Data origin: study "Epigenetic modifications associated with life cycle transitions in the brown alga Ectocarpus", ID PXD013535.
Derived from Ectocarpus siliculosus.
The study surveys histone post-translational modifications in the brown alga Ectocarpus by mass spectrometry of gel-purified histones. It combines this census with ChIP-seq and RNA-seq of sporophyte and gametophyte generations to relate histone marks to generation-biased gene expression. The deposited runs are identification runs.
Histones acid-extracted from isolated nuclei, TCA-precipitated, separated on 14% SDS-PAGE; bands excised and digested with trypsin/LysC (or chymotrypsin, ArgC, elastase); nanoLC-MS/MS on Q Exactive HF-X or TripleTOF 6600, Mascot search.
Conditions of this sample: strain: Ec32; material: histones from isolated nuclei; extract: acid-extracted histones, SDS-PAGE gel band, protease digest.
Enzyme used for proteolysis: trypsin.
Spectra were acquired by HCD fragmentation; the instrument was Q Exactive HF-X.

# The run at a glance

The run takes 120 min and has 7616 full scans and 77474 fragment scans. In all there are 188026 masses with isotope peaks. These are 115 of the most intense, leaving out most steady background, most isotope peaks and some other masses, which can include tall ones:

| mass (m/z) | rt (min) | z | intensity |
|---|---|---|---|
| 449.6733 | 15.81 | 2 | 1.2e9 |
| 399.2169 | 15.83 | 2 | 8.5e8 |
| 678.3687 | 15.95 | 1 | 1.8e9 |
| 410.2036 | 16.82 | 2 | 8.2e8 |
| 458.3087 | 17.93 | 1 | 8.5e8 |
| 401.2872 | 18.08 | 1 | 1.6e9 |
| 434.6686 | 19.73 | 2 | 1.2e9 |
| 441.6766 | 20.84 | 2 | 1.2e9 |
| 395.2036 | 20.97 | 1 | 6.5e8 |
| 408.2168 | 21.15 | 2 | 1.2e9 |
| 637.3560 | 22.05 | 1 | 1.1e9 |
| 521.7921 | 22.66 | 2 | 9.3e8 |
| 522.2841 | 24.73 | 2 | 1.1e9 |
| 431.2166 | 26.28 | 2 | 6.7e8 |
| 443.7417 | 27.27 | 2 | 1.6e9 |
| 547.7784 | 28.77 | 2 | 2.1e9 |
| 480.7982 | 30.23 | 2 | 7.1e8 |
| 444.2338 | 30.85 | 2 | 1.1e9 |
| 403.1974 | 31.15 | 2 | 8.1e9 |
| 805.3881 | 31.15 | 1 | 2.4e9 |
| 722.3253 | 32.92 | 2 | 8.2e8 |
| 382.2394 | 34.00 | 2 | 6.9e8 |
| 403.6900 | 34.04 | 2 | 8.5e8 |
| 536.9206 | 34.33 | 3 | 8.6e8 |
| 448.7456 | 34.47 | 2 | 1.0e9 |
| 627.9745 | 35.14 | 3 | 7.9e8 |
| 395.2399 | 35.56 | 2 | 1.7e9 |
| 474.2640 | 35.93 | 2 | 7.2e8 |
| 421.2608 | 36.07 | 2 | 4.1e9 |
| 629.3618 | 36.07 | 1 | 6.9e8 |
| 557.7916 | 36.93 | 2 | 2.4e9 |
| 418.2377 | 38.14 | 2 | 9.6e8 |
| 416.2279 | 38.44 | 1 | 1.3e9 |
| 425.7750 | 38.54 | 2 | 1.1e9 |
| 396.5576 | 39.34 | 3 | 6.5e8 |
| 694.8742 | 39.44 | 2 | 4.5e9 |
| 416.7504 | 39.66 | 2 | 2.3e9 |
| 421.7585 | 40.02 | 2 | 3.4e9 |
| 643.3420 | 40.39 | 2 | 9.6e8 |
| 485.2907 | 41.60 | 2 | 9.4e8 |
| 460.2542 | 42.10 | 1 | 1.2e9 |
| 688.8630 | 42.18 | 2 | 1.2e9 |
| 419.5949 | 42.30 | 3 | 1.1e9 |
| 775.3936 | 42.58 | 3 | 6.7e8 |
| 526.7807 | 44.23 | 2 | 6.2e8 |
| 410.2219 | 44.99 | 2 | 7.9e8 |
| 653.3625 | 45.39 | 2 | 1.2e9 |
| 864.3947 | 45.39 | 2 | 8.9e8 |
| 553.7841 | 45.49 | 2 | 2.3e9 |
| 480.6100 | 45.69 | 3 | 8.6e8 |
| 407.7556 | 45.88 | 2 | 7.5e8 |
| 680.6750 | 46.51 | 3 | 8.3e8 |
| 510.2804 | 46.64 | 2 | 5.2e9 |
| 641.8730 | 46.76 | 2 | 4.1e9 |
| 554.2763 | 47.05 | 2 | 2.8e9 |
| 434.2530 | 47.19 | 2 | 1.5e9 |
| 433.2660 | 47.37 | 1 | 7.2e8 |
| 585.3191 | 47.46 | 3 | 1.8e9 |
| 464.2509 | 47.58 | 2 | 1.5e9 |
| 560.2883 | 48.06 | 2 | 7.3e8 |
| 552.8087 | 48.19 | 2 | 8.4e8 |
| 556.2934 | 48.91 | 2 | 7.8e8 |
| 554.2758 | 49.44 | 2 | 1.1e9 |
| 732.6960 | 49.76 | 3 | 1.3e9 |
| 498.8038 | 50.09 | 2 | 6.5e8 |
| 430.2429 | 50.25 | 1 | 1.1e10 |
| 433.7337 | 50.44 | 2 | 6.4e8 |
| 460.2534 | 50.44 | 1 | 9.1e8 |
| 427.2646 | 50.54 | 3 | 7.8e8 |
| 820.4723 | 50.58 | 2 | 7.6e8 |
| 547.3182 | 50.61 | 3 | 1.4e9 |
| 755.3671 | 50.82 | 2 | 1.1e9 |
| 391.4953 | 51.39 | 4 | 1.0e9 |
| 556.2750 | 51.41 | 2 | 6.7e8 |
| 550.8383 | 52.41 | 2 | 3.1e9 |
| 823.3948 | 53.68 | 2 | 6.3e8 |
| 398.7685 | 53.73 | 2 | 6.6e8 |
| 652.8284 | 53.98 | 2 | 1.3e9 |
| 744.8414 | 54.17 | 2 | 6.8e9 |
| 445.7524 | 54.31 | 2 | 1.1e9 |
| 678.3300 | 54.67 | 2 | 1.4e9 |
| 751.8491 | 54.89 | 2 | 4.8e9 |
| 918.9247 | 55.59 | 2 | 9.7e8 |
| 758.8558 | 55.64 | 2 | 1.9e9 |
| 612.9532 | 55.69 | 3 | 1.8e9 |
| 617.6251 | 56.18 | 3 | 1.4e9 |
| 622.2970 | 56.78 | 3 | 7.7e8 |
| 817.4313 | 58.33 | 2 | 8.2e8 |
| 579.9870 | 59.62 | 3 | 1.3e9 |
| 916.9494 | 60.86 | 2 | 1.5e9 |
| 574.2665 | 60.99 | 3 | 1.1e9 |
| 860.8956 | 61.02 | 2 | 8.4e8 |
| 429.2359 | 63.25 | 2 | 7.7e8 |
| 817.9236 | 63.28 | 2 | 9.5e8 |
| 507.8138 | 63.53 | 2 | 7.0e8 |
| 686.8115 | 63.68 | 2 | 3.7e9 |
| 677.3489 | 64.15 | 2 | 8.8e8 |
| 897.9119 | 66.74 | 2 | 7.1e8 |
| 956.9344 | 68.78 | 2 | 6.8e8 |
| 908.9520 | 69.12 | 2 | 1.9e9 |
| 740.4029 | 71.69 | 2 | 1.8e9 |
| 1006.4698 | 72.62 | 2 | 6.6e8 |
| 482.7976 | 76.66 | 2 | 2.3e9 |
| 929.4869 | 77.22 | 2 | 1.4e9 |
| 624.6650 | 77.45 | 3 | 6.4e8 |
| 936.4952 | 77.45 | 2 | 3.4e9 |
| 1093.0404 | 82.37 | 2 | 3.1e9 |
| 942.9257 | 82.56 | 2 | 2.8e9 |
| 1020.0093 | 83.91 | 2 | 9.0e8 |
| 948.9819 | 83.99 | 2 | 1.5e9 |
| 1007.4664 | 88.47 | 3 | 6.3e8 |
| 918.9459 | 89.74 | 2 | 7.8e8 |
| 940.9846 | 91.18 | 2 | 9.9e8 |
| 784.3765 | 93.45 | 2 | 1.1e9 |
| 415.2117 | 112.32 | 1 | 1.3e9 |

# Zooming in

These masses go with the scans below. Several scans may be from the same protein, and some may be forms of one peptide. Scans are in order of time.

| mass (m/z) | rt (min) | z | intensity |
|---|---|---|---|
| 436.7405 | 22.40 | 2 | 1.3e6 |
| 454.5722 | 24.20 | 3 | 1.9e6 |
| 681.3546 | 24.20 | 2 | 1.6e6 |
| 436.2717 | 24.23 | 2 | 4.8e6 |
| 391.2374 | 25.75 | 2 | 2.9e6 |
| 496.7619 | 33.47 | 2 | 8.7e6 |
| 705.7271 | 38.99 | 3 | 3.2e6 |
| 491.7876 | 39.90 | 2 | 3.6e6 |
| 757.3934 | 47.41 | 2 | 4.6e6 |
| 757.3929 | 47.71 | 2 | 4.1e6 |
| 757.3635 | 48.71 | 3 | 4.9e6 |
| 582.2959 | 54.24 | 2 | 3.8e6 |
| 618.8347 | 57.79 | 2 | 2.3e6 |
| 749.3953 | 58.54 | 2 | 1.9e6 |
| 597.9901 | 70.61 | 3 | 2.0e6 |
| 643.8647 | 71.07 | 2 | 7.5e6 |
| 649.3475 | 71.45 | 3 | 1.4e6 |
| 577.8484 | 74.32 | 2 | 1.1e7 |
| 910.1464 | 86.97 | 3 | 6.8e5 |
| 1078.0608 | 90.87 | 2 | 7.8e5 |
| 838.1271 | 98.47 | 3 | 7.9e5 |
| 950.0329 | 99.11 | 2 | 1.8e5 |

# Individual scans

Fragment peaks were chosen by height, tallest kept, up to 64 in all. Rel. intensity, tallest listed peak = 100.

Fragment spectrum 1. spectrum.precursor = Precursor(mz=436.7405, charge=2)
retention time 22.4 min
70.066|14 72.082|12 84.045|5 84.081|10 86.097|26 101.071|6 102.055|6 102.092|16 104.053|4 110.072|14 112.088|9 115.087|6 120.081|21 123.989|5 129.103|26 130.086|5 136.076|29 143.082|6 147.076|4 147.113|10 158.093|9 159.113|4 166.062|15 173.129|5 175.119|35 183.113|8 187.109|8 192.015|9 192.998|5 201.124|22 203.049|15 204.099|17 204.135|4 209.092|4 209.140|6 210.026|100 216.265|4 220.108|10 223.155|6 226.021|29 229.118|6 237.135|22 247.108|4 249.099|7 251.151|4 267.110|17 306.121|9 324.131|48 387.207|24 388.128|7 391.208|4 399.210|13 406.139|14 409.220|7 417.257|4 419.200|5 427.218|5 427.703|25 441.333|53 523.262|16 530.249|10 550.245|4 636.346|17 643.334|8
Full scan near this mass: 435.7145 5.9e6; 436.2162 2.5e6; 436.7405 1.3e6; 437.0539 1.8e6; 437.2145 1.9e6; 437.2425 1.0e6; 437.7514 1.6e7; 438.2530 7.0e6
What each peak is: 72.082 -> V immonium, 84.045 -> Q-NH3 immonium, 86.097 -> L/I immonium, 101.071 -> Q immonium, 110.072 -> H immonium, 112.088 -> R-NH3 immonium, 136.076 -> Y immonium, 158.093 -> y1-NH3, 175.119 -> y1, 209.140 -> a2, 237.135 -> b2, 387.207 -> y6^2, 523.262 -> y4, 636.346 -> y5
Interpretation: VHLYQGR
Chance of being right: 0.45
Competing matches: VHIYQGR [0.45]
From: C2 domain-containing protein (Esi_0145_0010, D8LF87)

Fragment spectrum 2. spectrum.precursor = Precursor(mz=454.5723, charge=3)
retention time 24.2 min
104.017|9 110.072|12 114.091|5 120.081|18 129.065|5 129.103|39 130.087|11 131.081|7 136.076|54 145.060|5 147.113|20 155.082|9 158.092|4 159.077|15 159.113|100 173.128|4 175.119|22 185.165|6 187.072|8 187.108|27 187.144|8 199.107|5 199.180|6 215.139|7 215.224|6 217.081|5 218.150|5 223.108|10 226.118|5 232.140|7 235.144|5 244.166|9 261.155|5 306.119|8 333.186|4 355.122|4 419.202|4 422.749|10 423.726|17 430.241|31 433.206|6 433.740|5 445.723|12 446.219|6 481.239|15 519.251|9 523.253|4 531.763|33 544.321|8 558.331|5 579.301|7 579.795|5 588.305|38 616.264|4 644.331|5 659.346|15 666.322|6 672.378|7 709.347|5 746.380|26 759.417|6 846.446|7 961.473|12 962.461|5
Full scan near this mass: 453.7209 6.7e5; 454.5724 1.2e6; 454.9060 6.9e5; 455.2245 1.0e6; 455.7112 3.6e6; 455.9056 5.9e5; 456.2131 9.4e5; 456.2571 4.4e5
What each peak is: 131.081 -> internal TG-CO, 158.092 -> y1-NH3, 159.077 -> internal TG, 159.113 -> a2, 175.119 -> y1, 187.108 -> b2, 187.144 -> internal LT-CO, 199.107 -> internal PT, 215.139 -> internal LT, 217.081 -> internal TD, 232.140 -> y2, 333.186 -> y3, 423.726 -> y8^2, 430.241 -> y4, 481.239 -> y9^2, 523.253 -> y10-NH3^2, 531.763 -> y10^2, 558.331 -> y5, 579.301 -> y11-H2O^2, 579.795 -> y11-NH3^2, 588.305 -> y11^2, 672.378 -> y6, 759.417 -> y7, 846.446 -> y8, 961.473 -> y9
Interpretation: SVLTDSSNKPTGR
Chance of being right: 0.99
Competing matches: none
From: C2 domain-containing protein (Esi_0145_0010, D8LF87)

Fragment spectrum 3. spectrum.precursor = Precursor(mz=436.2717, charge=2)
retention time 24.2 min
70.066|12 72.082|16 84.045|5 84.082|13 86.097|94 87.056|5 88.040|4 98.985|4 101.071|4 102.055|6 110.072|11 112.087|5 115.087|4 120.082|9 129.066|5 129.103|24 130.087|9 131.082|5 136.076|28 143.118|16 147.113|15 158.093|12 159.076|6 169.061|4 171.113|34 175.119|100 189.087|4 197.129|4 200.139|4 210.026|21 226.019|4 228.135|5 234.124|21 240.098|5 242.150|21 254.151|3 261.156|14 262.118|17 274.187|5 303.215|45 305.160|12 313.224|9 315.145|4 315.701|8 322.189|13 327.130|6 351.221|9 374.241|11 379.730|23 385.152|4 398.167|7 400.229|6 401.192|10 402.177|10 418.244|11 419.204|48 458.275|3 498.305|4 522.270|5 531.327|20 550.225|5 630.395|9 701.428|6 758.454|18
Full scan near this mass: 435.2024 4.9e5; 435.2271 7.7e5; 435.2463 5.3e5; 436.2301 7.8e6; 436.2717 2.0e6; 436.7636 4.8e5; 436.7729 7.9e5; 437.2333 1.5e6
What each peak is: 72.082 -> V immonium, 84.082 -> K-NH3 immonium, 86.097 -> L/I immonium, 88.040 -> D immonium, 101.071 -> internal GA-CO, 112.087 -> R-NH3 immonium, 129.066 -> internal GA, 143.118 -> a2, 158.093 -> y1-NH3, 171.113 -> b2, 175.119 -> y1, 228.135 -> internal GAV, 242.150 -> b3, 303.215 -> y2, 315.701 -> y5^2, 351.221 -> y6^2, 379.730 -> y7^2, 400.229 -> y3-H2O, 418.244 -> y3, 531.327 -> y4, 630.395 -> y5, 701.428 -> y6, 758.454 -> y7
Interpretation: IGAVIDKR
Chance of being right: 0.99
Competing matches: none
From: C2 domain-containing protein (Esi_0145_0010, D8LF87)

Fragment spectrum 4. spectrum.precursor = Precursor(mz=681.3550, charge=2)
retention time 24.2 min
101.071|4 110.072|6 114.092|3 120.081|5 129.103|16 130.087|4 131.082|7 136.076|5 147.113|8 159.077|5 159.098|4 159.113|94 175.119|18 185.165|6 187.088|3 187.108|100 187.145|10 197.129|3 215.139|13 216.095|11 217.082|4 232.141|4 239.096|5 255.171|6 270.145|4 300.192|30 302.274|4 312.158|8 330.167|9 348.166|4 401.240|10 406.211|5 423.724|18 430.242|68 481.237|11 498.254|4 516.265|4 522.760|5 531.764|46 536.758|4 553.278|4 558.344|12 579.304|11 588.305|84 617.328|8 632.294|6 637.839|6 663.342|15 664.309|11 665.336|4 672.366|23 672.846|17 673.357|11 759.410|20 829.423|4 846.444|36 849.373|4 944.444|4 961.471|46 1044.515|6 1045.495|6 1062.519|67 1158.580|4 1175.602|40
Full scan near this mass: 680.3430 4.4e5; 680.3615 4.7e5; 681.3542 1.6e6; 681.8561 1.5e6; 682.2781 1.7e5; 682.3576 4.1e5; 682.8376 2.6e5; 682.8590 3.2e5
The same neutral mass as scan 2, at another charge and at about the same time. Shared peaks include scan 2's y4, y7, y8, y8^2, y9, y9^2, y10^2 and y11^2.
What each peak is: 131.082 -> internal TG-CO, 159.077 -> internal TG, 159.113 -> a2, 175.119 -> y1, 187.108 -> b2, 187.145 -> internal LT-CO, 197.129 -> internal LT-H2O, 215.139 -> internal LT, 217.082 -> internal TD, 232.141 -> y2, 300.192 -> b3, 312.158 -> internal LTD-H2O, 330.167 -> internal LTD, 401.240 -> b4, 423.724 -> y8^2, 430.242 -> y4, 481.237 -> y9^2, 498.254 -> b5-H2O, 516.265 -> b5, 522.760 -> y10-H2O^2, 531.764 -> y10^2, 579.304 -> y11-H2O^2, 588.305 -> y11^2, 637.839 -> y12^2, 672.846 -> prec-NH3^2, 759.410 -> y7, 829.423 -> y8-NH3, 846.444 -> y8, 944.444 -> y9-NH3, 961.471 -> y9, 1044.515 -> y10-H2O, 1045.495 -> y10-NH3, 1062.519 -> y10, 1158.580 -> y11-NH3, 1175.602 -> y11
Interpretation: SVLTDSSNKPTGR
Chance of being right: 0.99
Competing matches: none
From: C2 domain-containing protein (Esi_0145_0010, D8LF87)

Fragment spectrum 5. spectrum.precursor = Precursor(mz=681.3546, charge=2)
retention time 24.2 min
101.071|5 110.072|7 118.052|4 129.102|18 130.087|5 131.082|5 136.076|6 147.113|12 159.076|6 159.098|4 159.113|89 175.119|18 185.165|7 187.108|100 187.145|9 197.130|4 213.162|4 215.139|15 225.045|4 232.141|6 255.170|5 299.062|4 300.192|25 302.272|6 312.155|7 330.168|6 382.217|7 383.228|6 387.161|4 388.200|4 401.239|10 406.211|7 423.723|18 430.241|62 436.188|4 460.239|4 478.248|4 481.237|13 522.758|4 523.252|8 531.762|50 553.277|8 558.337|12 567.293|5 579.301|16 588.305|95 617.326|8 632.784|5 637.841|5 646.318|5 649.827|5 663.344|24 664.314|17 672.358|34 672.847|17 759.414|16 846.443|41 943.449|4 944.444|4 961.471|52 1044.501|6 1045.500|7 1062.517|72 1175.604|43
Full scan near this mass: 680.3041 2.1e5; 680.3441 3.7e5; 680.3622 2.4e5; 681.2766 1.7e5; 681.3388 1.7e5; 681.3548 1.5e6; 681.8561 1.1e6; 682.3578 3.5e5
Same neutral mass as scan 2, at another charge and at about the same time. Recurring here: that scan's y5, y7, y8, y8^2, y9, y9^2, y10^2 and y11^2.
What each peak is: 131.082 -> internal TG-CO, 159.076 -> internal TG, 159.113 -> a2, 175.119 -> y1, 187.108 -> b2, 187.145 -> internal LT-CO, 197.130 -> internal LT-H2O, 215.139 -> internal LT, 232.141 -> y2, 300.192 -> b3, 312.155 -> internal LTD-H2O, 330.168 -> internal LTD, 383.228 -> b4-H2O, 401.239 -> b4, 423.723 -> y8^2, 430.241 -> y4, 481.237 -> y9^2, 522.758 -> y10-H2O^2, 523.252 -> y10-NH3^2, 531.762 -> y10^2, 558.337 -> y5, 579.301 -> y11-H2O^2, 588.305 -> y11^2, 637.841 -> y12^2, 672.847 -> prec-NH3^2, 759.414 -> y7, 846.443 -> y8, 944.444 -> y9-NH3, 961.471 -> y9, 1044.501 -> y10-H2O, 1045.500 -> y10-NH3, 1062.517 -> y10, 1175.604 -> y11
Interpretation: SVLTDSSNKPTGR
Chance of being right: 0.99
Competing matches: none
From: C2 domain-containing protein (Esi_0145_0010, D8LF87)

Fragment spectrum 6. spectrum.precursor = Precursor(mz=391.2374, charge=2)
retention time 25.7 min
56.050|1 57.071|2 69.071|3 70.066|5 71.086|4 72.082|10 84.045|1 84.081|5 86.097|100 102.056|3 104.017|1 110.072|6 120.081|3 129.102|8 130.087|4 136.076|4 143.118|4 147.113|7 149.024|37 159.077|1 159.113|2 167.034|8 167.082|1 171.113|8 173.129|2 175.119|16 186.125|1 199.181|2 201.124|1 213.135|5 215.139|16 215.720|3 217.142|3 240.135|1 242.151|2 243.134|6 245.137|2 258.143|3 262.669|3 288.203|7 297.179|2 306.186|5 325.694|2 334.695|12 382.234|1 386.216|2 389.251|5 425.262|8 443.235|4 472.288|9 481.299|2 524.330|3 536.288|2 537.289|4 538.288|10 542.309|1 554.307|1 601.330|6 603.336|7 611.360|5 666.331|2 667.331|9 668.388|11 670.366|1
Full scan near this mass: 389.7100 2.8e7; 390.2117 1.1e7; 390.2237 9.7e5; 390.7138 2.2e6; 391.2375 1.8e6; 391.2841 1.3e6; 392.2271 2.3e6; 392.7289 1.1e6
What each peak is: 72.082 -> V immonium, 86.097 -> L/I immonium, 110.072 -> H immonium, 143.118 -> a2, 171.113 -> b2, 175.119 -> y1, 240.135 -> b3-H2O, 258.143 -> b3, 262.669 -> y4^2, 288.203 -> y2, 297.179 -> y5-H2O^2, 306.186 -> y5^2, 325.694 -> y6-H2O^2, 334.695 -> y6^2, 382.234 -> prec-H2O^2, 425.262 -> y3, 524.330 -> y4, 611.360 -> y5, 668.388 -> y6
Interpretation: LGSVHLR
Chance of being right: 0.99
Competing matches: none
From: C2 domain-containing protein (Esi_0145_0010, D8LF87)
Likely co-fragmented peptide: LGAVGPGGR, charge 2, m/z 392.23; its peaks: 242.151 -> b3, 386.216 -> y4, 443.235 -> y5, 670.366 -> y8

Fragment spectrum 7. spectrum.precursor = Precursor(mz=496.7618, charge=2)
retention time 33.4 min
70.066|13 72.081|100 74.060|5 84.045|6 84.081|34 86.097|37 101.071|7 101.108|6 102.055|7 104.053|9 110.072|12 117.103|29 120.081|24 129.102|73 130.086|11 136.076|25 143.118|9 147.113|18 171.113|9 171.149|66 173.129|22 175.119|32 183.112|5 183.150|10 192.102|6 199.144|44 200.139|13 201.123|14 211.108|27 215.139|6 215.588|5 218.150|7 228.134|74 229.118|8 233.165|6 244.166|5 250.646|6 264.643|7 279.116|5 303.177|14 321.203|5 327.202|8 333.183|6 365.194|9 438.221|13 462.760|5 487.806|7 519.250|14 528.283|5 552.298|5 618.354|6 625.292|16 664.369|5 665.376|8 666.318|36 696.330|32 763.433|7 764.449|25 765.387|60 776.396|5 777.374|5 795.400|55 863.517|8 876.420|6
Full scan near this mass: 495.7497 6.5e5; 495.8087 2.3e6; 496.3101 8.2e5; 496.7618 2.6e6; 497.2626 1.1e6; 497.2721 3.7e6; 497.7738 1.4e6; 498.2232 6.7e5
What each peak is: 72.081 -> V immonium, 84.045 -> E-H2O immonium, 101.071 -> Q immonium, 102.055 -> E immonium, 120.081 -> F immonium, 175.119 -> y1, 200.139 -> a2, 211.108 -> b2-NH3, 228.134 -> b2, 303.177 -> y2, 327.202 -> b3, 438.221 -> y7-H2O^2, 519.250 -> y4, 666.318 -> y5, 765.387 -> y6, 876.420 -> y7-NH3
Interpretation: VQVFSEQR
Chance of being right: 0.99
Competing matches: none
From: C2 domain-containing protein (Esi_0145_0010, D8LF87)

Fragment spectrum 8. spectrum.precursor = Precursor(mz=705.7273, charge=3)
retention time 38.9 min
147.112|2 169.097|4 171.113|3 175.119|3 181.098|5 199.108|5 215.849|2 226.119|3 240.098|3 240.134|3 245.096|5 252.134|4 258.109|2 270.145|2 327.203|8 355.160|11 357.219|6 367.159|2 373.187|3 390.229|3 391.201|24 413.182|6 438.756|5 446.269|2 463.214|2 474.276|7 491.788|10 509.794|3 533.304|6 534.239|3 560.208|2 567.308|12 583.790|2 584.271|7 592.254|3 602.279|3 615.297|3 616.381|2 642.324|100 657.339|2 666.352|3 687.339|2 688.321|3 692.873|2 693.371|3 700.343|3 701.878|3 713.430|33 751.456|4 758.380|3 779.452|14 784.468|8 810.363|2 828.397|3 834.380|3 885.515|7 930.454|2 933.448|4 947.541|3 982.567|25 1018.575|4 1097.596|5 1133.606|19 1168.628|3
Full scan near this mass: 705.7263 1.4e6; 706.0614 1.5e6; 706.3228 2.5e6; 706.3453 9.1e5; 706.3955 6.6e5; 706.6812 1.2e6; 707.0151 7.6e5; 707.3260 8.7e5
What each peak is: 169.097 -> internal PA, 171.113 -> internal AV, 175.119 -> y1, 181.098 -> internal PT-H2O, 199.108 -> internal PT, 240.134 -> internal PAA, 252.134 -> internal PTA-H2O, 258.109 -> internal AAD, 270.145 -> internal PTA, 355.160 -> internal PAAD, 357.219 -> y7^2, 390.229 -> b8^2, 438.756 -> b9^2, 446.269 -> y4, 474.276 -> b10^2, 491.788 -> y10^2, 509.794 -> b11^2, 567.308 -> b12^2, 616.381 -> y6, 666.352 -> b14^2, 692.873 -> b15-H2O^2, 693.371 -> b15-H2O^2 iso1, 701.878 -> b15^2, 713.430 -> y7, 751.456 -> a8, 779.452 -> b8, 784.468 -> y8, 885.515 -> y9, 947.541 -> b10, 982.567 -> y10, 1018.575 -> b11, 1097.596 -> y11, 1133.606 -> b12, 1168.628 -> y12
Interpretation: KPRPAASAPAADPTAPAVSLAR
Chance of being right: 0.99
Competing matches: none
From: C2 domain-containing protein (Esi_0145_0010, D8LF87)

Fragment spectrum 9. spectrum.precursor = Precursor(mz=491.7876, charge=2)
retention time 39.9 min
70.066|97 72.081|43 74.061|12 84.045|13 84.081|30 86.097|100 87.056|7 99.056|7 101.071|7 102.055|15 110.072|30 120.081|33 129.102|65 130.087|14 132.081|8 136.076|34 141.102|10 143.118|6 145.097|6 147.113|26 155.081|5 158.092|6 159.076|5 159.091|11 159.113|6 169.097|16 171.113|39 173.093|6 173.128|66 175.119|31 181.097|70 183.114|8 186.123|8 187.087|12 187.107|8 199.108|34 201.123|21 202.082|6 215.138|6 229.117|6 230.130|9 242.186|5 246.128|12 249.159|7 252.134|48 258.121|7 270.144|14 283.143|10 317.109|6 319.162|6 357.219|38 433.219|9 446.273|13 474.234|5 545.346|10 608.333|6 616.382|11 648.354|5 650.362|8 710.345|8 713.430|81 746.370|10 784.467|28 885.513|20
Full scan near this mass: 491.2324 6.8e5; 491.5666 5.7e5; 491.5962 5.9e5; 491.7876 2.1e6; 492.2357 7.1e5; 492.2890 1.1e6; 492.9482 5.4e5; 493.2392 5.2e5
Relative to scan 8, the neutral mass is about 1132.60 Da lighter. Shared peaks include scan 8's y1, y4, y6, y7, y7^2, y8 and y9.
What each peak is: 70.066 -> P immonium, 72.081 -> V immonium, 74.061 -> T immonium, 86.097 -> L/I immonium, 141.102 -> internal AP-CO, 145.097 -> internal TA-CO, 155.081 -> internal TA-H2O, 158.092 -> y1-NH3, 159.113 -> internal VS-CO, 169.097 -> internal AP, 171.113 -> a2, 173.093 -> internal TA, 173.128 -> internal SL-CO, 175.119 -> y1, 181.097 -> b2-H2O, 183.114 -> internal SL-H2O, 187.107 -> internal VS, 199.108 -> b2, 201.123 -> internal SL, 252.134 -> b3-H2O, 270.144 -> b3, 357.219 -> y7^2, 446.273 -> y4, 545.346 -> y5, 616.382 -> y6, 713.430 -> y7, 784.467 -> y8, 885.513 -> y9
Interpretation: PTAPAVSLAR
Chance of being right: 0.99
Competing matches: none
From: C2 domain-containing protein (Esi_0145_0010, D8LF87)

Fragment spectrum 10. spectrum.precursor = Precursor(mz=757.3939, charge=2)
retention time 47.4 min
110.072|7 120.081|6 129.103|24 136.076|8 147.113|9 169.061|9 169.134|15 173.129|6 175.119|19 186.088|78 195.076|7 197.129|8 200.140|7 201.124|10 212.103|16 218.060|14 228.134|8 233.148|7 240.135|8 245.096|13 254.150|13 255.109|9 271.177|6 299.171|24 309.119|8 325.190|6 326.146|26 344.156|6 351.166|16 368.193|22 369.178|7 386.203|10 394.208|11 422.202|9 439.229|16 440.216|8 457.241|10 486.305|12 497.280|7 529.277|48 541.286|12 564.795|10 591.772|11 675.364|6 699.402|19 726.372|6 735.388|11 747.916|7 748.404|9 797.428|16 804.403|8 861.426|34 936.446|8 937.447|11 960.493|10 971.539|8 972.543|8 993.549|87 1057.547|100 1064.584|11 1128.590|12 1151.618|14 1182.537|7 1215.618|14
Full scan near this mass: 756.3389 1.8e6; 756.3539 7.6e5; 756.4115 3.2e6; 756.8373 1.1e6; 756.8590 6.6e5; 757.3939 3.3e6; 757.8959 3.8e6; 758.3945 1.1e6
What each peak is: 169.061 -> b2-NH3, 169.134 -> internal PV-CO, 173.129 -> internal LS-CO, 175.119 -> y1, 186.088 -> b2, 197.129 -> internal PV, 200.140 -> internal NL-CO, 201.124 -> internal LS, 228.134 -> internal NL, 245.096 -> internal M(ox)P, 254.150 -> internal PVG, 271.177 -> a3, 299.171 -> b3, 368.193 -> b4-H2O, 369.178 -> b4-NH3, 386.203 -> b4, 439.229 -> b5-H2O, 440.216 -> b5-NH3, 457.241 -> b5, 486.305 -> y4, 497.280 -> y10-CH4SO^2, 529.277 -> y10^2, 564.795 -> y11^2, 797.428 -> y8-CH4SO, 804.403 -> y7, 861.426 -> y8, 960.493 -> y9, 993.549 -> y10-CH4SO, 1057.547 -> y10, 1064.584 -> y11-CH4SO, 1128.590 -> y11, 1151.618 -> y12-CH4SO, 1215.618 -> y12
Interpretation: ANLSAPVGGNM(ox)PTLR
Chance of being right: 0.99
Competing matches: none
From: C2 domain-containing protein (Esi_0145_0010, D8LF87)

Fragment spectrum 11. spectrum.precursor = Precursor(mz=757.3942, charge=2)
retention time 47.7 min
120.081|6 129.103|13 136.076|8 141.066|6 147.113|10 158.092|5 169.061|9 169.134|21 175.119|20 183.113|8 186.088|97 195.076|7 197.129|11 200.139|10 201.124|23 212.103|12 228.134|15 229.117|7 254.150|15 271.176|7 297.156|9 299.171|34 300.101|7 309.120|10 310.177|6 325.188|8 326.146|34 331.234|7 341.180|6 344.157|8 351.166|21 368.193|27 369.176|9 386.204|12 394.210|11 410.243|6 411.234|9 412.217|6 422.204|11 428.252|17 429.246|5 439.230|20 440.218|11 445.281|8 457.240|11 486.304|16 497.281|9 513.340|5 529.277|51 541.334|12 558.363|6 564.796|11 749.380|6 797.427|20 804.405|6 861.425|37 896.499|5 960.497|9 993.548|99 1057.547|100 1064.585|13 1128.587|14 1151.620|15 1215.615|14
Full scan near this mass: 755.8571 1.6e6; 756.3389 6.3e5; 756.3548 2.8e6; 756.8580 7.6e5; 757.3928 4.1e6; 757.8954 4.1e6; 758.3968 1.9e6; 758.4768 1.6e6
The same precursor as scan 10 and at about the same time. The peaks in common include scan 10's y7, y8, y9, y10, y10^2, y11, y11^2 and y12.
What each peak is: 158.092 -> a2, 169.061 -> b2-NH3, 169.134 -> internal PV-CO, 175.119 -> y1, 183.113 -> internal LS-H2O, 186.088 -> b2, 197.129 -> internal PV, 200.139 -> internal NL-CO, 201.124 -> internal LS, 228.134 -> internal NL, 254.150 -> internal PVG, 271.176 -> a3, 299.171 -> b3, 325.188 -> internal APVG, 368.193 -> b4-H2O, 369.176 -> b4-NH3, 386.204 -> b4, 429.246 -> a5, 439.230 -> b5-H2O, 440.218 -> b5-NH3, 457.240 -> b5, 486.304 -> y4, 497.281 -> y10-CH4SO^2, 529.277 -> y10^2, 564.796 -> y11^2, 797.427 -> y8-CH4SO, 804.405 -> y7, 861.425 -> y8, 896.499 -> y9-CH4SO, 960.497 -> y9, 993.548 -> y10-CH4SO, 1057.547 -> y10, 1064.585 -> y11-CH4SO, 1128.587 -> y11, 1151.620 -> y12-CH4SO, 1215.615 -> y12
Interpretation: ANLSAPVGGNM(ox)PTLR
Chance of being right: 0.99
Competing matches: none
From: C2 domain-containing protein (Esi_0145_0010, D8LF87)

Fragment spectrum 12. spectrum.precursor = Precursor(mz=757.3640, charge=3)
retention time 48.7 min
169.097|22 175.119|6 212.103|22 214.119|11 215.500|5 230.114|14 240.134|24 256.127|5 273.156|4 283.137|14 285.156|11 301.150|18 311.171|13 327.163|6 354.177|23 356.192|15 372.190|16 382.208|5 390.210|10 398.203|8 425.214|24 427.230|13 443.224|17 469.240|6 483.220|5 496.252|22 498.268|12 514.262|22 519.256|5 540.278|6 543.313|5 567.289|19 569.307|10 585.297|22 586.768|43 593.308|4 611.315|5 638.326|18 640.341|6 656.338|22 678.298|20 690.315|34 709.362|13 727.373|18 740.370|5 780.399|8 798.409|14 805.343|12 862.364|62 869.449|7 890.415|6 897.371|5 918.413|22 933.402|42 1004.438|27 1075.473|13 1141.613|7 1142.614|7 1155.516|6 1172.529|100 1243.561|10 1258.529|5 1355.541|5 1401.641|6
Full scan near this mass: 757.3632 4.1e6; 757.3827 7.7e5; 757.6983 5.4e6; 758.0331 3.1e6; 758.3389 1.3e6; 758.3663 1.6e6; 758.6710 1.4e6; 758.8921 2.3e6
What each peak is: 169.097 -> internal AP, 175.119 -> y1, 212.103 -> b3-H2O, 214.119 -> internal AAA, 230.114 -> b3, 240.134 -> internal APA, 273.156 -> a4, 283.137 -> b4-H2O, 285.156 -> internal AAAA, 301.150 -> b4, 311.171 -> internal APAA, 354.177 -> b5-H2O, 372.190 -> b5, 390.210 -> y4, 425.214 -> b6-H2O, 443.224 -> b6, 483.220 -> internal PAAAGD, 496.252 -> b7-H2O, 514.262 -> b7, 519.256 -> y5, 567.289 -> b8-H2O, 585.297 -> b8, 586.768 -> y13^2, 638.326 -> b9-H2O, 656.338 -> b9, 690.315 -> y7, 709.362 -> b10-H2O, 727.373 -> b10, 780.399 -> b11-H2O, 798.409 -> b11, 805.343 -> y8, 862.364 -> y9, 869.449 -> b12, 933.402 -> y10, 1004.438 -> y11, 1075.473 -> y12, 1172.529 -> y13, 1243.561 -> y14, 1401.641 -> y16
Interpretation: ASAAAAAAAAAAGTAPAAAGDGNESAGR
Chance of being right: 0.99
Competing matches: none
From: C2 domain-containing protein (Esi_0145_0010, D8LF87)

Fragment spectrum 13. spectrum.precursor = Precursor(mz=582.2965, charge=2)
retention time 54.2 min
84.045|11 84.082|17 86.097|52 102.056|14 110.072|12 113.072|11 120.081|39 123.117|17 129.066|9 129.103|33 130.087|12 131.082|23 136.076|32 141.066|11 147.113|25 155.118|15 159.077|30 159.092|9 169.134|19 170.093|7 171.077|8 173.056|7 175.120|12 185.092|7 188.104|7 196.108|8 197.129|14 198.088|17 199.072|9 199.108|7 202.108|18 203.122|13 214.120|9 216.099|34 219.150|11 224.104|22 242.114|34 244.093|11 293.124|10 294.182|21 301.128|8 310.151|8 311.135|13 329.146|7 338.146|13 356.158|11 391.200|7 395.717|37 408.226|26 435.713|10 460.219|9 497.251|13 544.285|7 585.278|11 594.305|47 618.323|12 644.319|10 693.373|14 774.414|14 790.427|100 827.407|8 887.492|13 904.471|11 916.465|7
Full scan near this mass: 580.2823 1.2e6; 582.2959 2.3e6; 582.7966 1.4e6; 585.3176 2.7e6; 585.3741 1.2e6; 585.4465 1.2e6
What each peak is: 84.082 -> K-NH3 immonium, 120.081 -> F immonium, 129.103 -> y1-H2O, 130.087 -> y1-NH3, 131.082 -> a2, 141.066 -> b2-H2O, 147.113 -> y1, 159.077 -> b2, 159.092 -> W immonium, 169.134 -> internal PV-CO, 188.104 -> internal TN-CO, 197.129 -> internal PV, 198.088 -> internal TN-H2O, 216.099 -> internal TN, 242.114 -> b3-H2O, 294.182 -> y2, 301.128 -> internal WN, 356.158 -> b4-H2O, 391.200 -> y3-NH3, 395.717 -> y6^2, 408.226 -> y3, 497.251 -> internal NPVW, 594.305 -> y4, 644.319 -> internal PVWNF, 693.373 -> y5, 790.427 -> y6, 904.471 -> y7
Interpretation: GTTNPVWNFK
Chance of being right: 0.99
Competing matches: none
From: C2 domain-containing protein (Esi_0145_0010, D8LF87)

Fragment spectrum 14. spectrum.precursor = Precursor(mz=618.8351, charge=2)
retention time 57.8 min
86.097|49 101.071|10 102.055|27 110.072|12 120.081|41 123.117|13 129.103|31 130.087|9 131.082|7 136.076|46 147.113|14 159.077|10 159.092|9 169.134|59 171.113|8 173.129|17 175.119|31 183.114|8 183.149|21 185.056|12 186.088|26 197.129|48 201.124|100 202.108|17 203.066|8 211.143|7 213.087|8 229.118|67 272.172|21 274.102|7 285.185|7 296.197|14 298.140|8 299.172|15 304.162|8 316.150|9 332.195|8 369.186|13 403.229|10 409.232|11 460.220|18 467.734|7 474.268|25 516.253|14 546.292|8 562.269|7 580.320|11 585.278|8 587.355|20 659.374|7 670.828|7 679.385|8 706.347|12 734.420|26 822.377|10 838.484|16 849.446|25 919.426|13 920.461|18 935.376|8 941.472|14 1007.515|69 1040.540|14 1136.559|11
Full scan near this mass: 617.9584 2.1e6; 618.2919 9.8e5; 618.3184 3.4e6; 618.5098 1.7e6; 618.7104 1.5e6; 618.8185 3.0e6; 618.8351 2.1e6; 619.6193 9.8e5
What each peak is: 101.071 -> Q immonium, 102.055 -> E immonium, 120.081 -> F immonium, 129.103 -> y1-H2O, 130.087 -> y1-NH3, 136.076 -> Y immonium, 147.113 -> y1, 169.134 -> a2, 197.129 -> b2, 296.197 -> b3, 332.195 -> y3, 941.472 -> y8, 1040.540 -> y9
Interpretation: PVVYVEAFGQK
Chance of being right: 0.50
Competing matches: none
From: C2 domain-containing protein (Esi_0145_0010, D8LF87), if the peptide is right

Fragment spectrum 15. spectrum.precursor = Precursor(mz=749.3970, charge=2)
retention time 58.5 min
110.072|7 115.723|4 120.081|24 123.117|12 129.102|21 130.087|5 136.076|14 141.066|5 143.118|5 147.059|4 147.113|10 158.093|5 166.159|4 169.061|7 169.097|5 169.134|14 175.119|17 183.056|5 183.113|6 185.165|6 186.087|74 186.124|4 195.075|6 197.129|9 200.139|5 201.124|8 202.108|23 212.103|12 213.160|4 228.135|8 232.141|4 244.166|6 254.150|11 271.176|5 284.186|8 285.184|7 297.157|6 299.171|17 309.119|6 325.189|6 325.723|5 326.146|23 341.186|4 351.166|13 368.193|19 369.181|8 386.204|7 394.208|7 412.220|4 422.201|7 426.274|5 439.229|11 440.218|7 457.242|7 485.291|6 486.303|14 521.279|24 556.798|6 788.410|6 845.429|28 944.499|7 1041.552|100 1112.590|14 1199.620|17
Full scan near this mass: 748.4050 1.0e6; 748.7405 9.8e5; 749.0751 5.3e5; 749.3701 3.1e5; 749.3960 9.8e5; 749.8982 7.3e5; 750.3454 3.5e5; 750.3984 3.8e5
Against scan 10, the neutral mass is about 15.99 Da lighter. Recurring here: scan 10's b2, b3, b4, b5, y1 and y4. Moved by the same mass, divided by the ion's charge: scan 10's y7 to 788.410, y8 to 845.429, y9 to 944.499, y10 to 1041.552, y10^2 to 521.279.
What each peak is: 158.093 -> a2, 169.061 -> b2-NH3, 169.097 -> internal AP, 169.134 -> internal PV-CO, 175.119 -> y1, 183.113 -> internal LS-H2O, 186.087 -> b2, 197.129 -> internal PV, 200.139 -> internal NL-CO, 201.124 -> internal LS, 228.135 -> internal NL, 254.150 -> internal PVG, 271.176 -> a3, 299.171 -> b3, 325.189 -> internal APVG, 368.193 -> b4-H2O, 369.181 -> b4-NH3, 386.204 -> b4, 439.229 -> b5-H2O, 440.218 -> b5-NH3, 457.242 -> b5, 486.303 -> y4, 521.279 -> y10^2, 556.798 -> y11^2, 788.410 -> y7, 845.429 -> y8, 944.499 -> y9, 1041.552 -> y10, 1112.590 -> y11, 1199.620 -> y12
Interpretation: ANLSAPVGGNMPTLR
Chance of being right: 0.99
Competing matches: none
From: C2 domain-containing protein (Esi_0145_0010, D8LF87)

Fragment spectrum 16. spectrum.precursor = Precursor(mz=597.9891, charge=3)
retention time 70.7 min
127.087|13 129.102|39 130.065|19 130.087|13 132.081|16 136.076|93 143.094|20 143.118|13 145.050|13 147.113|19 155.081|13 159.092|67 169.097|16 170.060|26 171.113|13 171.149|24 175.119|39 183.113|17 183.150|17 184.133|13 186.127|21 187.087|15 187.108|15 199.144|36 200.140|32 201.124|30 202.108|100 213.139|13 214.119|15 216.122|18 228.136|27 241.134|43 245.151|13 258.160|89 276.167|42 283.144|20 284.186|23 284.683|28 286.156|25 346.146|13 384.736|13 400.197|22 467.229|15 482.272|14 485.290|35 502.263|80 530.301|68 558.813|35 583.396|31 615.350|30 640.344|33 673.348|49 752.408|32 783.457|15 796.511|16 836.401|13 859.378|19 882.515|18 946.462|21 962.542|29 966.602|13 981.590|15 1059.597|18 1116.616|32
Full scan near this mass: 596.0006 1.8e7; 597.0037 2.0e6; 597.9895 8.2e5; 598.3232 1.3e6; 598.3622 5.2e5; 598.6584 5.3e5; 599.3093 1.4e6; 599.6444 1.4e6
What each peak is: 127.087 -> internal GP-CO, 136.076 -> Y immonium, 155.081 -> internal GP, 159.092 -> W immonium, 175.119 -> y1, 200.140 -> internal NL-CO, 214.119 -> internal VN, 228.136 -> internal NL, 258.160 -> a2, 276.167 -> y2, 286.156 -> b2, 400.197 -> b3, 502.263 -> y4, 530.301 -> y9^2, 558.813 -> y10^2, 615.350 -> y5, 640.344 -> y11^2, 752.408 -> y6, 962.542 -> y8, 1059.597 -> y9, 1116.616 -> y10
Interpretation: WVNLYGPPLHIPETR
Chance of being right: 0.99
Competing matches: none
From: C2 domain-containing protein (Esi_0145_0010, D8LF87)

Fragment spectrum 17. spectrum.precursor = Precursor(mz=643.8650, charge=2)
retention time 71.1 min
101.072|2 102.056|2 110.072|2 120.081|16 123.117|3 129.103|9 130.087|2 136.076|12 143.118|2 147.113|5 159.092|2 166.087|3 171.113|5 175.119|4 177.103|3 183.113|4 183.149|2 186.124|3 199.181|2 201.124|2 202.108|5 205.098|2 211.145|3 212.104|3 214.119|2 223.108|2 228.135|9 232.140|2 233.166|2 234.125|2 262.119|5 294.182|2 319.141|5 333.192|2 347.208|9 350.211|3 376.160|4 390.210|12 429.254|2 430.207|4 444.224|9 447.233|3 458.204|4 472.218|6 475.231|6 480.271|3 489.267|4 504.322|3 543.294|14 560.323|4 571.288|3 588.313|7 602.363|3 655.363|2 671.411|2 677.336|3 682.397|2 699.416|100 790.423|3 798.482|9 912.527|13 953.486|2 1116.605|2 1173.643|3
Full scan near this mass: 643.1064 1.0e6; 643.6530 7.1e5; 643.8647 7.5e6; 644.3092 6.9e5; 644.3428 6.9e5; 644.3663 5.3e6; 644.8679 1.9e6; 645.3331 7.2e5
What each peak is: 120.081 -> F immonium, 143.118 -> a2, 171.113 -> b2, 175.119 -> y1, 177.103 -> internal GF-CO, 183.149 -> internal PL-CO, 186.124 -> internal NV-CO, 205.098 -> internal GF, 211.145 -> internal PL, 214.119 -> internal NV, 228.135 -> b3, 232.140 -> y2, 234.125 -> internal FN-CO, 262.119 -> internal FN, 319.141 -> internal GFN, 333.192 -> y3, 350.211 -> y7^2, 376.160 -> internal GGFN, 390.210 -> y4, 472.218 -> b5-NH3, 560.323 -> a6, 571.288 -> b6-NH3, 588.313 -> b6, 602.363 -> y6, 682.397 -> y7-NH3, 699.416 -> y7, 798.482 -> y8, 912.527 -> y9, 1116.605 -> y11, 1173.643 -> y12
Interpretation: LGGFNVPLVGTGR
Chance of being right: 0.99
Competing matches: none
From: C2 domain-containing protein (Esi_0145_0010, D8LF87)

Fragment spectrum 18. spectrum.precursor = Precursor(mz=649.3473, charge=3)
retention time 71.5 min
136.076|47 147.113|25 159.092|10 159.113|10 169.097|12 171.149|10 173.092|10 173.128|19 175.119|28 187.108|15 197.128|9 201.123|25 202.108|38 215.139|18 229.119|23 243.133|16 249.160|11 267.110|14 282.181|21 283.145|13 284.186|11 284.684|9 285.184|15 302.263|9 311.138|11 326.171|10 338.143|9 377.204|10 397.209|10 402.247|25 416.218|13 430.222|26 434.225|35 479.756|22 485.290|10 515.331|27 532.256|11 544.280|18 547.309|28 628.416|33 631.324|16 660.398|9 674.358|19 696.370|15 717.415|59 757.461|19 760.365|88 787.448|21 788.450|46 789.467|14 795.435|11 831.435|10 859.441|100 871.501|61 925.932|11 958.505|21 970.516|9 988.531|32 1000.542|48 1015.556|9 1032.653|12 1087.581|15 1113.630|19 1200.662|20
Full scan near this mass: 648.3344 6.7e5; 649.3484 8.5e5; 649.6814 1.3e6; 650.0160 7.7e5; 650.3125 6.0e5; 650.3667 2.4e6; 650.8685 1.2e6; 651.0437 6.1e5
What each peak is: 147.113 -> y1, 201.123 -> internal LD-CO, 229.119 -> internal LD, 377.204 -> y3, 416.218 -> y4-H2O, 430.222 -> b7^2, 434.225 -> y4, 479.756 -> b8^2, 532.256 -> b4, 544.280 -> b9^2, 547.309 -> y5, 631.324 -> b5, 660.398 -> y6, 696.370 -> b6-CH4SO, 717.415 -> y7, 760.365 -> b6, 788.450 -> y8, 795.435 -> b7-CH4SO, 831.435 -> a7, 859.441 -> b7, 958.505 -> b8, 970.516 -> y10-H2O, 988.531 -> y10
Interpretation: RM(ox)LDVEVVEAAGLLGTEK
Chance of being right: 0.99
Competing matches: none
From: C2 domain-containing protein (Esi_0145_0010, D8LF87)

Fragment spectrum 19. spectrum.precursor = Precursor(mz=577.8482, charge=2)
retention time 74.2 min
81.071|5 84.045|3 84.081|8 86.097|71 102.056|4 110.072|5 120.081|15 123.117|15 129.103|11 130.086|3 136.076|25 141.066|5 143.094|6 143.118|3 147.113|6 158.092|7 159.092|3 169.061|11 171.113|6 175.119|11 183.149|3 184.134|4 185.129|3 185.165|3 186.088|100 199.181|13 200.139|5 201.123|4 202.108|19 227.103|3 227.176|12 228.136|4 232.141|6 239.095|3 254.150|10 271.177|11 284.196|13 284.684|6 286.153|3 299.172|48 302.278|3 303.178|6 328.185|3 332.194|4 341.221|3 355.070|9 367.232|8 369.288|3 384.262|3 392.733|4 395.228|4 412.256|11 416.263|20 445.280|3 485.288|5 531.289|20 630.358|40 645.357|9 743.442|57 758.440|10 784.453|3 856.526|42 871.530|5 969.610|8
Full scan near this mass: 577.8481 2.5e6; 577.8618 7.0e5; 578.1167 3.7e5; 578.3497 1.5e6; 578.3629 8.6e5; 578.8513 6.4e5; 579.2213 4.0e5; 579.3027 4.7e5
What each peak is: 86.097 -> L/I immonium, 158.092 -> a2, 169.061 -> b2-NH3, 175.119 -> y1, 185.129 -> internal LA, 186.088 -> b2, 199.181 -> internal IL-CO, 200.139 -> internal NI-CO, 227.176 -> internal IL, 228.136 -> internal NI, 232.141 -> y2, 271.177 -> a3, 286.153 -> y3-NH3, 299.172 -> b3, 303.178 -> y3, 328.185 -> internal LVD, 341.221 -> internal NIL, 384.262 -> a4, 395.228 -> b4-NH3, 412.256 -> b4, 416.263 -> y4, 531.289 -> y5, 630.358 -> y6, 743.442 -> y7, 856.526 -> y8, 969.610 -> y9
Interpretation: ANILLVDLAGR
Chance of being right: 0.99
Competing matches: none
From: C2 domain-containing protein (Esi_0145_0010, D8LF87)

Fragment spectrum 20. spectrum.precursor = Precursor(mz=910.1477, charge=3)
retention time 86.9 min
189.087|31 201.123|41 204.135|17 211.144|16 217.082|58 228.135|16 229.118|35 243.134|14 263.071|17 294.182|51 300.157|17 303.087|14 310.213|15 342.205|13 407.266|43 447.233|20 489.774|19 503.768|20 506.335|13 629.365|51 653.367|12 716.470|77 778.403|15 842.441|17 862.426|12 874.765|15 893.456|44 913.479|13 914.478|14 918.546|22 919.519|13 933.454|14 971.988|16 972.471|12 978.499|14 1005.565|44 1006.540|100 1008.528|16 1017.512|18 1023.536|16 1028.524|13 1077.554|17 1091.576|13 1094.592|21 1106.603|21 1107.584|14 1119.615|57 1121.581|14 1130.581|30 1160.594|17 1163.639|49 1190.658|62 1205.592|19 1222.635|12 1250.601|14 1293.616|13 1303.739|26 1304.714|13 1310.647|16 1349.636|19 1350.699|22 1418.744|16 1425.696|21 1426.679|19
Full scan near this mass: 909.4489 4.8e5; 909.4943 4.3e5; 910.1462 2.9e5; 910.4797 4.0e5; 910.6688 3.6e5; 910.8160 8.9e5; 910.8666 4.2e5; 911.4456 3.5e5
What each peak is: 189.087 -> internal TS, 201.123 -> internal DL-CO, 204.135 -> y3^2, 211.144 -> internal PL, 229.118 -> internal DL, 263.071 -> internal DM(ox), 294.182 -> y2, 300.157 -> internal ALD, 310.213 -> y5^2, 342.205 -> internal DLL, 407.266 -> y3, 447.233 -> b8^2, 503.768 -> b9^2, 506.335 -> y4, 716.470 -> y6, 862.426 -> b16^2, 893.456 -> b8, 918.546 -> y8, 1005.565 -> y9, 1006.540 -> b9, 1106.603 -> y10, 1119.615 -> b10, 1163.639 -> y11, 1190.658 -> b11, 1293.616 -> y12-NH3, 1303.739 -> b12, 1310.647 -> y12, 1418.744 -> b13, 1425.696 -> y13
Interpretation: ITLHQGQDLLALDM(ox)GTSSDPLVIFK
Chance of being right: 0.99
Competing matches: none
From: C2 domain-containing protein (Esi_0145_0010, D8LF87)

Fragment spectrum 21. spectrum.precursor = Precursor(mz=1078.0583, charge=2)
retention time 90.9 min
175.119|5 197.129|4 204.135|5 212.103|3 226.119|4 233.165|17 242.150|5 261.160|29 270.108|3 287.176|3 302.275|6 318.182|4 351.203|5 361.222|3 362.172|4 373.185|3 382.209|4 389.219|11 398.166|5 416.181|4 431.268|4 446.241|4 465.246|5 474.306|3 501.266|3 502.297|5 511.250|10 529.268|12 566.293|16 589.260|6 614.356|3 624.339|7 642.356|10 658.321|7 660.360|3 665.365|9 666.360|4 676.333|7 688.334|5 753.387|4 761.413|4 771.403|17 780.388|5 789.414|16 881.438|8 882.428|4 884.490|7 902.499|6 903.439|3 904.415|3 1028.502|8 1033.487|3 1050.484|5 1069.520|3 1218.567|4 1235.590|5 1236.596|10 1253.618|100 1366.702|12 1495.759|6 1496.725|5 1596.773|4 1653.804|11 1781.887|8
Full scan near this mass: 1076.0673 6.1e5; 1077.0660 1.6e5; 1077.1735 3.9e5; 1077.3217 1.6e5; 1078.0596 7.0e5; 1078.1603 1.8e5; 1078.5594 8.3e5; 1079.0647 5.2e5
What each peak is: 204.135 -> y2, 226.119 -> internal PQ, 233.165 -> a2, 242.150 -> internal IGA, 261.160 -> b2, 318.182 -> internal FIG, 351.203 -> y3, 373.185 -> internal PQF, 389.219 -> internal FIGA, 431.268 -> b4, 465.246 -> y4, 474.306 -> a5, 502.297 -> b5, 566.293 -> y5, 589.260 -> internal PQFTD, 642.356 -> b7-H2O, 665.365 -> y6, 688.334 -> internal PQFTDV, 771.403 -> b8-H2O, 780.388 -> y7, 789.414 -> b8, 881.438 -> y8, 882.428 -> y17-H2O^2, 884.490 -> b9-H2O, 902.499 -> b9, 1028.502 -> y9, 1236.596 -> y11-NH3, 1253.618 -> y11, 1366.702 -> y12, 1495.759 -> y13, 1653.804 -> y15, 1781.887 -> y17
Interpretation: IFIGAGTEIPQFTDVTNFGK
Chance of being right: 0.99
Competing matches: none
From: C2 domain-containing protein (Esi_0145_0010, D8LF87)

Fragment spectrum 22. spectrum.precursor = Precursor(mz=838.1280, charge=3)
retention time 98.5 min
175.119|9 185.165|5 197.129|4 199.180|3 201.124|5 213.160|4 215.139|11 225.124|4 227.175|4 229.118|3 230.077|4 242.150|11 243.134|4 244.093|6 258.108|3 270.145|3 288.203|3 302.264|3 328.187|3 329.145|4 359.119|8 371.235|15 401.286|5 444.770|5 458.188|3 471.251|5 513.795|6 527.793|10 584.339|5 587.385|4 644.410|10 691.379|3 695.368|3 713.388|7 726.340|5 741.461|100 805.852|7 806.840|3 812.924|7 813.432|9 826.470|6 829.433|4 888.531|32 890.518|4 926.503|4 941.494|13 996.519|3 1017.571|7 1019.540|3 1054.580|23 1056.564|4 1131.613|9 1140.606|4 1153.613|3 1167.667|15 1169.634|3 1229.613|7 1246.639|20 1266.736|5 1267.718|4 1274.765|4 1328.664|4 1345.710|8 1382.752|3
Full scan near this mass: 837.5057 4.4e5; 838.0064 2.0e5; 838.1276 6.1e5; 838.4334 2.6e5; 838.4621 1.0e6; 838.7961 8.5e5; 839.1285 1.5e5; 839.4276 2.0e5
What each peak is: 175.119 -> y1, 185.165 -> internal VL-CO, 199.180 -> internal LL-CO, 201.124 -> internal LD-CO, 213.160 -> internal VL, 225.124 -> b2-NH3, 227.175 -> internal LL, 229.118 -> internal LD, 230.077 -> internal DN, 242.150 -> b2, 244.093 -> internal NE, 258.108 -> internal QE, 288.203 -> y2, 328.187 -> internal VLD, 329.145 -> internal VDN, 359.119 -> internal DNE, 371.235 -> y7^2, 401.286 -> y3, 444.770 -> y8^2, 458.188 -> internal VDNE, 471.251 -> b8^2, 527.793 -> b9^2, 584.339 -> b10^2, 587.385 -> y5, 644.410 -> y6, 691.379 -> b12^2, 695.368 -> b6-H2O, 713.388 -> b6, 741.461 -> y7, 812.924 -> b14^2, 813.432 -> b14^2 iso1, 826.470 -> b7, 888.531 -> y8, 941.494 -> b8, 1017.571 -> y9, 1054.580 -> b9, 1131.613 -> y10, 1167.667 -> b10, 1169.634 -> b21^2, 1229.613 -> y11-NH3, 1246.639 -> y11, 1266.736 -> b11, 1345.710 -> y12
Interpretation: LQEDKVLDLLVDNEFPGSVLIR
Chance of being right: 0.99
Competing matches: none
From: C2 domain-containing protein (Esi_0145_0010, D8LF87)

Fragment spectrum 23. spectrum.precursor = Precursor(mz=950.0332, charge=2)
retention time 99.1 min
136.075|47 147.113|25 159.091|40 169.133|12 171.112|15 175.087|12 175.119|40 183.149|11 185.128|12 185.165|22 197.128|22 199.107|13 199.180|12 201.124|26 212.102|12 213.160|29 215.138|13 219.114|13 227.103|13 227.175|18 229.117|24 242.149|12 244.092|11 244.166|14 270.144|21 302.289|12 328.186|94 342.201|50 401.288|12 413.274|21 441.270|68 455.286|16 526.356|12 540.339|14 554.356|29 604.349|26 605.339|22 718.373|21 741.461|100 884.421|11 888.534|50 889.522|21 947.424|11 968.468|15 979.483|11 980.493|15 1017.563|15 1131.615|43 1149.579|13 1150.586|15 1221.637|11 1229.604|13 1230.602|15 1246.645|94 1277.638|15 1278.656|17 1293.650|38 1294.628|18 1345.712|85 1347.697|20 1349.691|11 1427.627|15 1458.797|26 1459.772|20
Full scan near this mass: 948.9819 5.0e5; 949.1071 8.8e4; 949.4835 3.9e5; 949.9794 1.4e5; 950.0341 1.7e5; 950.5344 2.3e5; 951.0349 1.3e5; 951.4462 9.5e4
Compared with scan 22, this peptide measures about 613.31 Da lighter. Shared peaks include that scan's y1, y3, y7, y8, y10, y11 and y12. Shifted by that mass: scan 22's b7 to 213.160 (b2 here), b8 to 328.186 (b3 here), b9 to 441.270 (b4 here), b10 to 554.356 (b5 here).
What each peak is: 175.119 -> y1, 185.165 -> a2, 199.180 -> internal LL-CO, 201.124 -> internal LD-CO, 213.160 -> b2, 227.175 -> internal LL, 229.117 -> internal LD, 244.092 -> internal NE, 328.186 -> b3, 342.201 -> internal LDL, 401.288 -> y3, 413.274 -> a4, 441.270 -> b4, 455.286 -> internal LDLL, 526.356 -> a5, 554.356 -> b5, 741.461 -> y7, 888.534 -> y8, 1131.615 -> y10, 1246.645 -> y11, 1345.712 -> y12, 1458.797 -> y13
Interpretation: VLDLLVDNEFPGSVLIR
Chance of being right: 0.99
Competing matches: none
From: C2 domain-containing protein (Esi_0145_0010, D8LF87)

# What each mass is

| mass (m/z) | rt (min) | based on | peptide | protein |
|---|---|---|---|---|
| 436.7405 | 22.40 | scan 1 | VHLYQGR (I or L uncertain) | C2 domain-containing protein (D8LF87) |
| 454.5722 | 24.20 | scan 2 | SVLTDSSNKPTGR | C2 domain-containing protein (D8LF87) |
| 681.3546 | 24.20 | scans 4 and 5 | SVLTDSSNKPTGR | C2 domain-containing protein (D8LF87) |
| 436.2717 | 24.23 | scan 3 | IGAVIDKR | C2 domain-containing protein (D8LF87) |
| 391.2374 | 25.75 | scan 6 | LGSVHLR | C2 domain-containing protein (D8LF87) |
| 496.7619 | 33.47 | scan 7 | VQVFSEQR | C2 domain-containing protein (D8LF87) |
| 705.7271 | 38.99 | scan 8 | KPRPAASAPAADPTAPAVSLAR | C2 domain-containing protein (D8LF87) |
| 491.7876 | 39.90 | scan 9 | PTAPAVSLAR | C2 domain-containing protein (D8LF87) |
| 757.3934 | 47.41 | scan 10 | ANLSAPVGGNM(ox)PTLR | C2 domain-containing protein (D8LF87) |
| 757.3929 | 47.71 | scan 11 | ANLSAPVGGNM(ox)PTLR | C2 domain-containing protein (D8LF87) |
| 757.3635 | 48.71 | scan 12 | ASAAAAAAAAAAGTAPAAAGDGNESAGR | C2 domain-containing protein (D8LF87) |
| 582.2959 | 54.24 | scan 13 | GTTNPVWNFK | C2 domain-containing protein (D8LF87) |
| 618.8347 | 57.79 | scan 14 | PVVYVEAFGQK (only a guess) | C2 domain-containing protein (D8LF87), if the peptide is right |
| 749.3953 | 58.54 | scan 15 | ANLSAPVGGNMPTLR | C2 domain-containing protein (D8LF87) |
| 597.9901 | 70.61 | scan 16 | WVNLYGPPLHIPETR | C2 domain-containing protein (D8LF87) |
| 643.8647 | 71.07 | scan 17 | LGGFNVPLVGTGR | C2 domain-containing protein (D8LF87) |
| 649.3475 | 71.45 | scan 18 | RM(ox)LDVEVVEAAGLLGTEK | C2 domain-containing protein (D8LF87) |
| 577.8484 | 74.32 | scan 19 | ANILLVDLAGR | C2 domain-containing protein (D8LF87) |
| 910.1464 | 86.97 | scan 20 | ITLHQGQDLLALDM(ox)GTSSDPLVIFK | C2 domain-containing protein (D8LF87) |
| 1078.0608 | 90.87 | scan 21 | IFIGAGTEIPQFTDVTNFGK | C2 domain-containing protein (D8LF87) |
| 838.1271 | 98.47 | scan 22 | LQEDKVLDLLVDNEFPGSVLIR | C2 domain-containing protein (D8LF87) |
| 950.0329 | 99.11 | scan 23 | VLDLLVDNEFPGSVLIR | C2 domain-containing protein (D8LF87) |

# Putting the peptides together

- Scans 1, 2, 3, 4, 5, 6, 7, 8, 9, 10, 11, 12, 13, 15, 16, 17, 18, 19, 20, 21, 22 and 23: 18 peptides of C2 domain-containing protein (Esi_0145_0010, D8LF87). These scans cover residues 241-308, 316-326, 341-350, 357-379, 421-427, 430-437, 471-495, 907-921, 999-1018, 1108-1129, 1162-1168, 1229-1241 and 1274-1286 of its 2229 residues. Scan 14 may belong here too.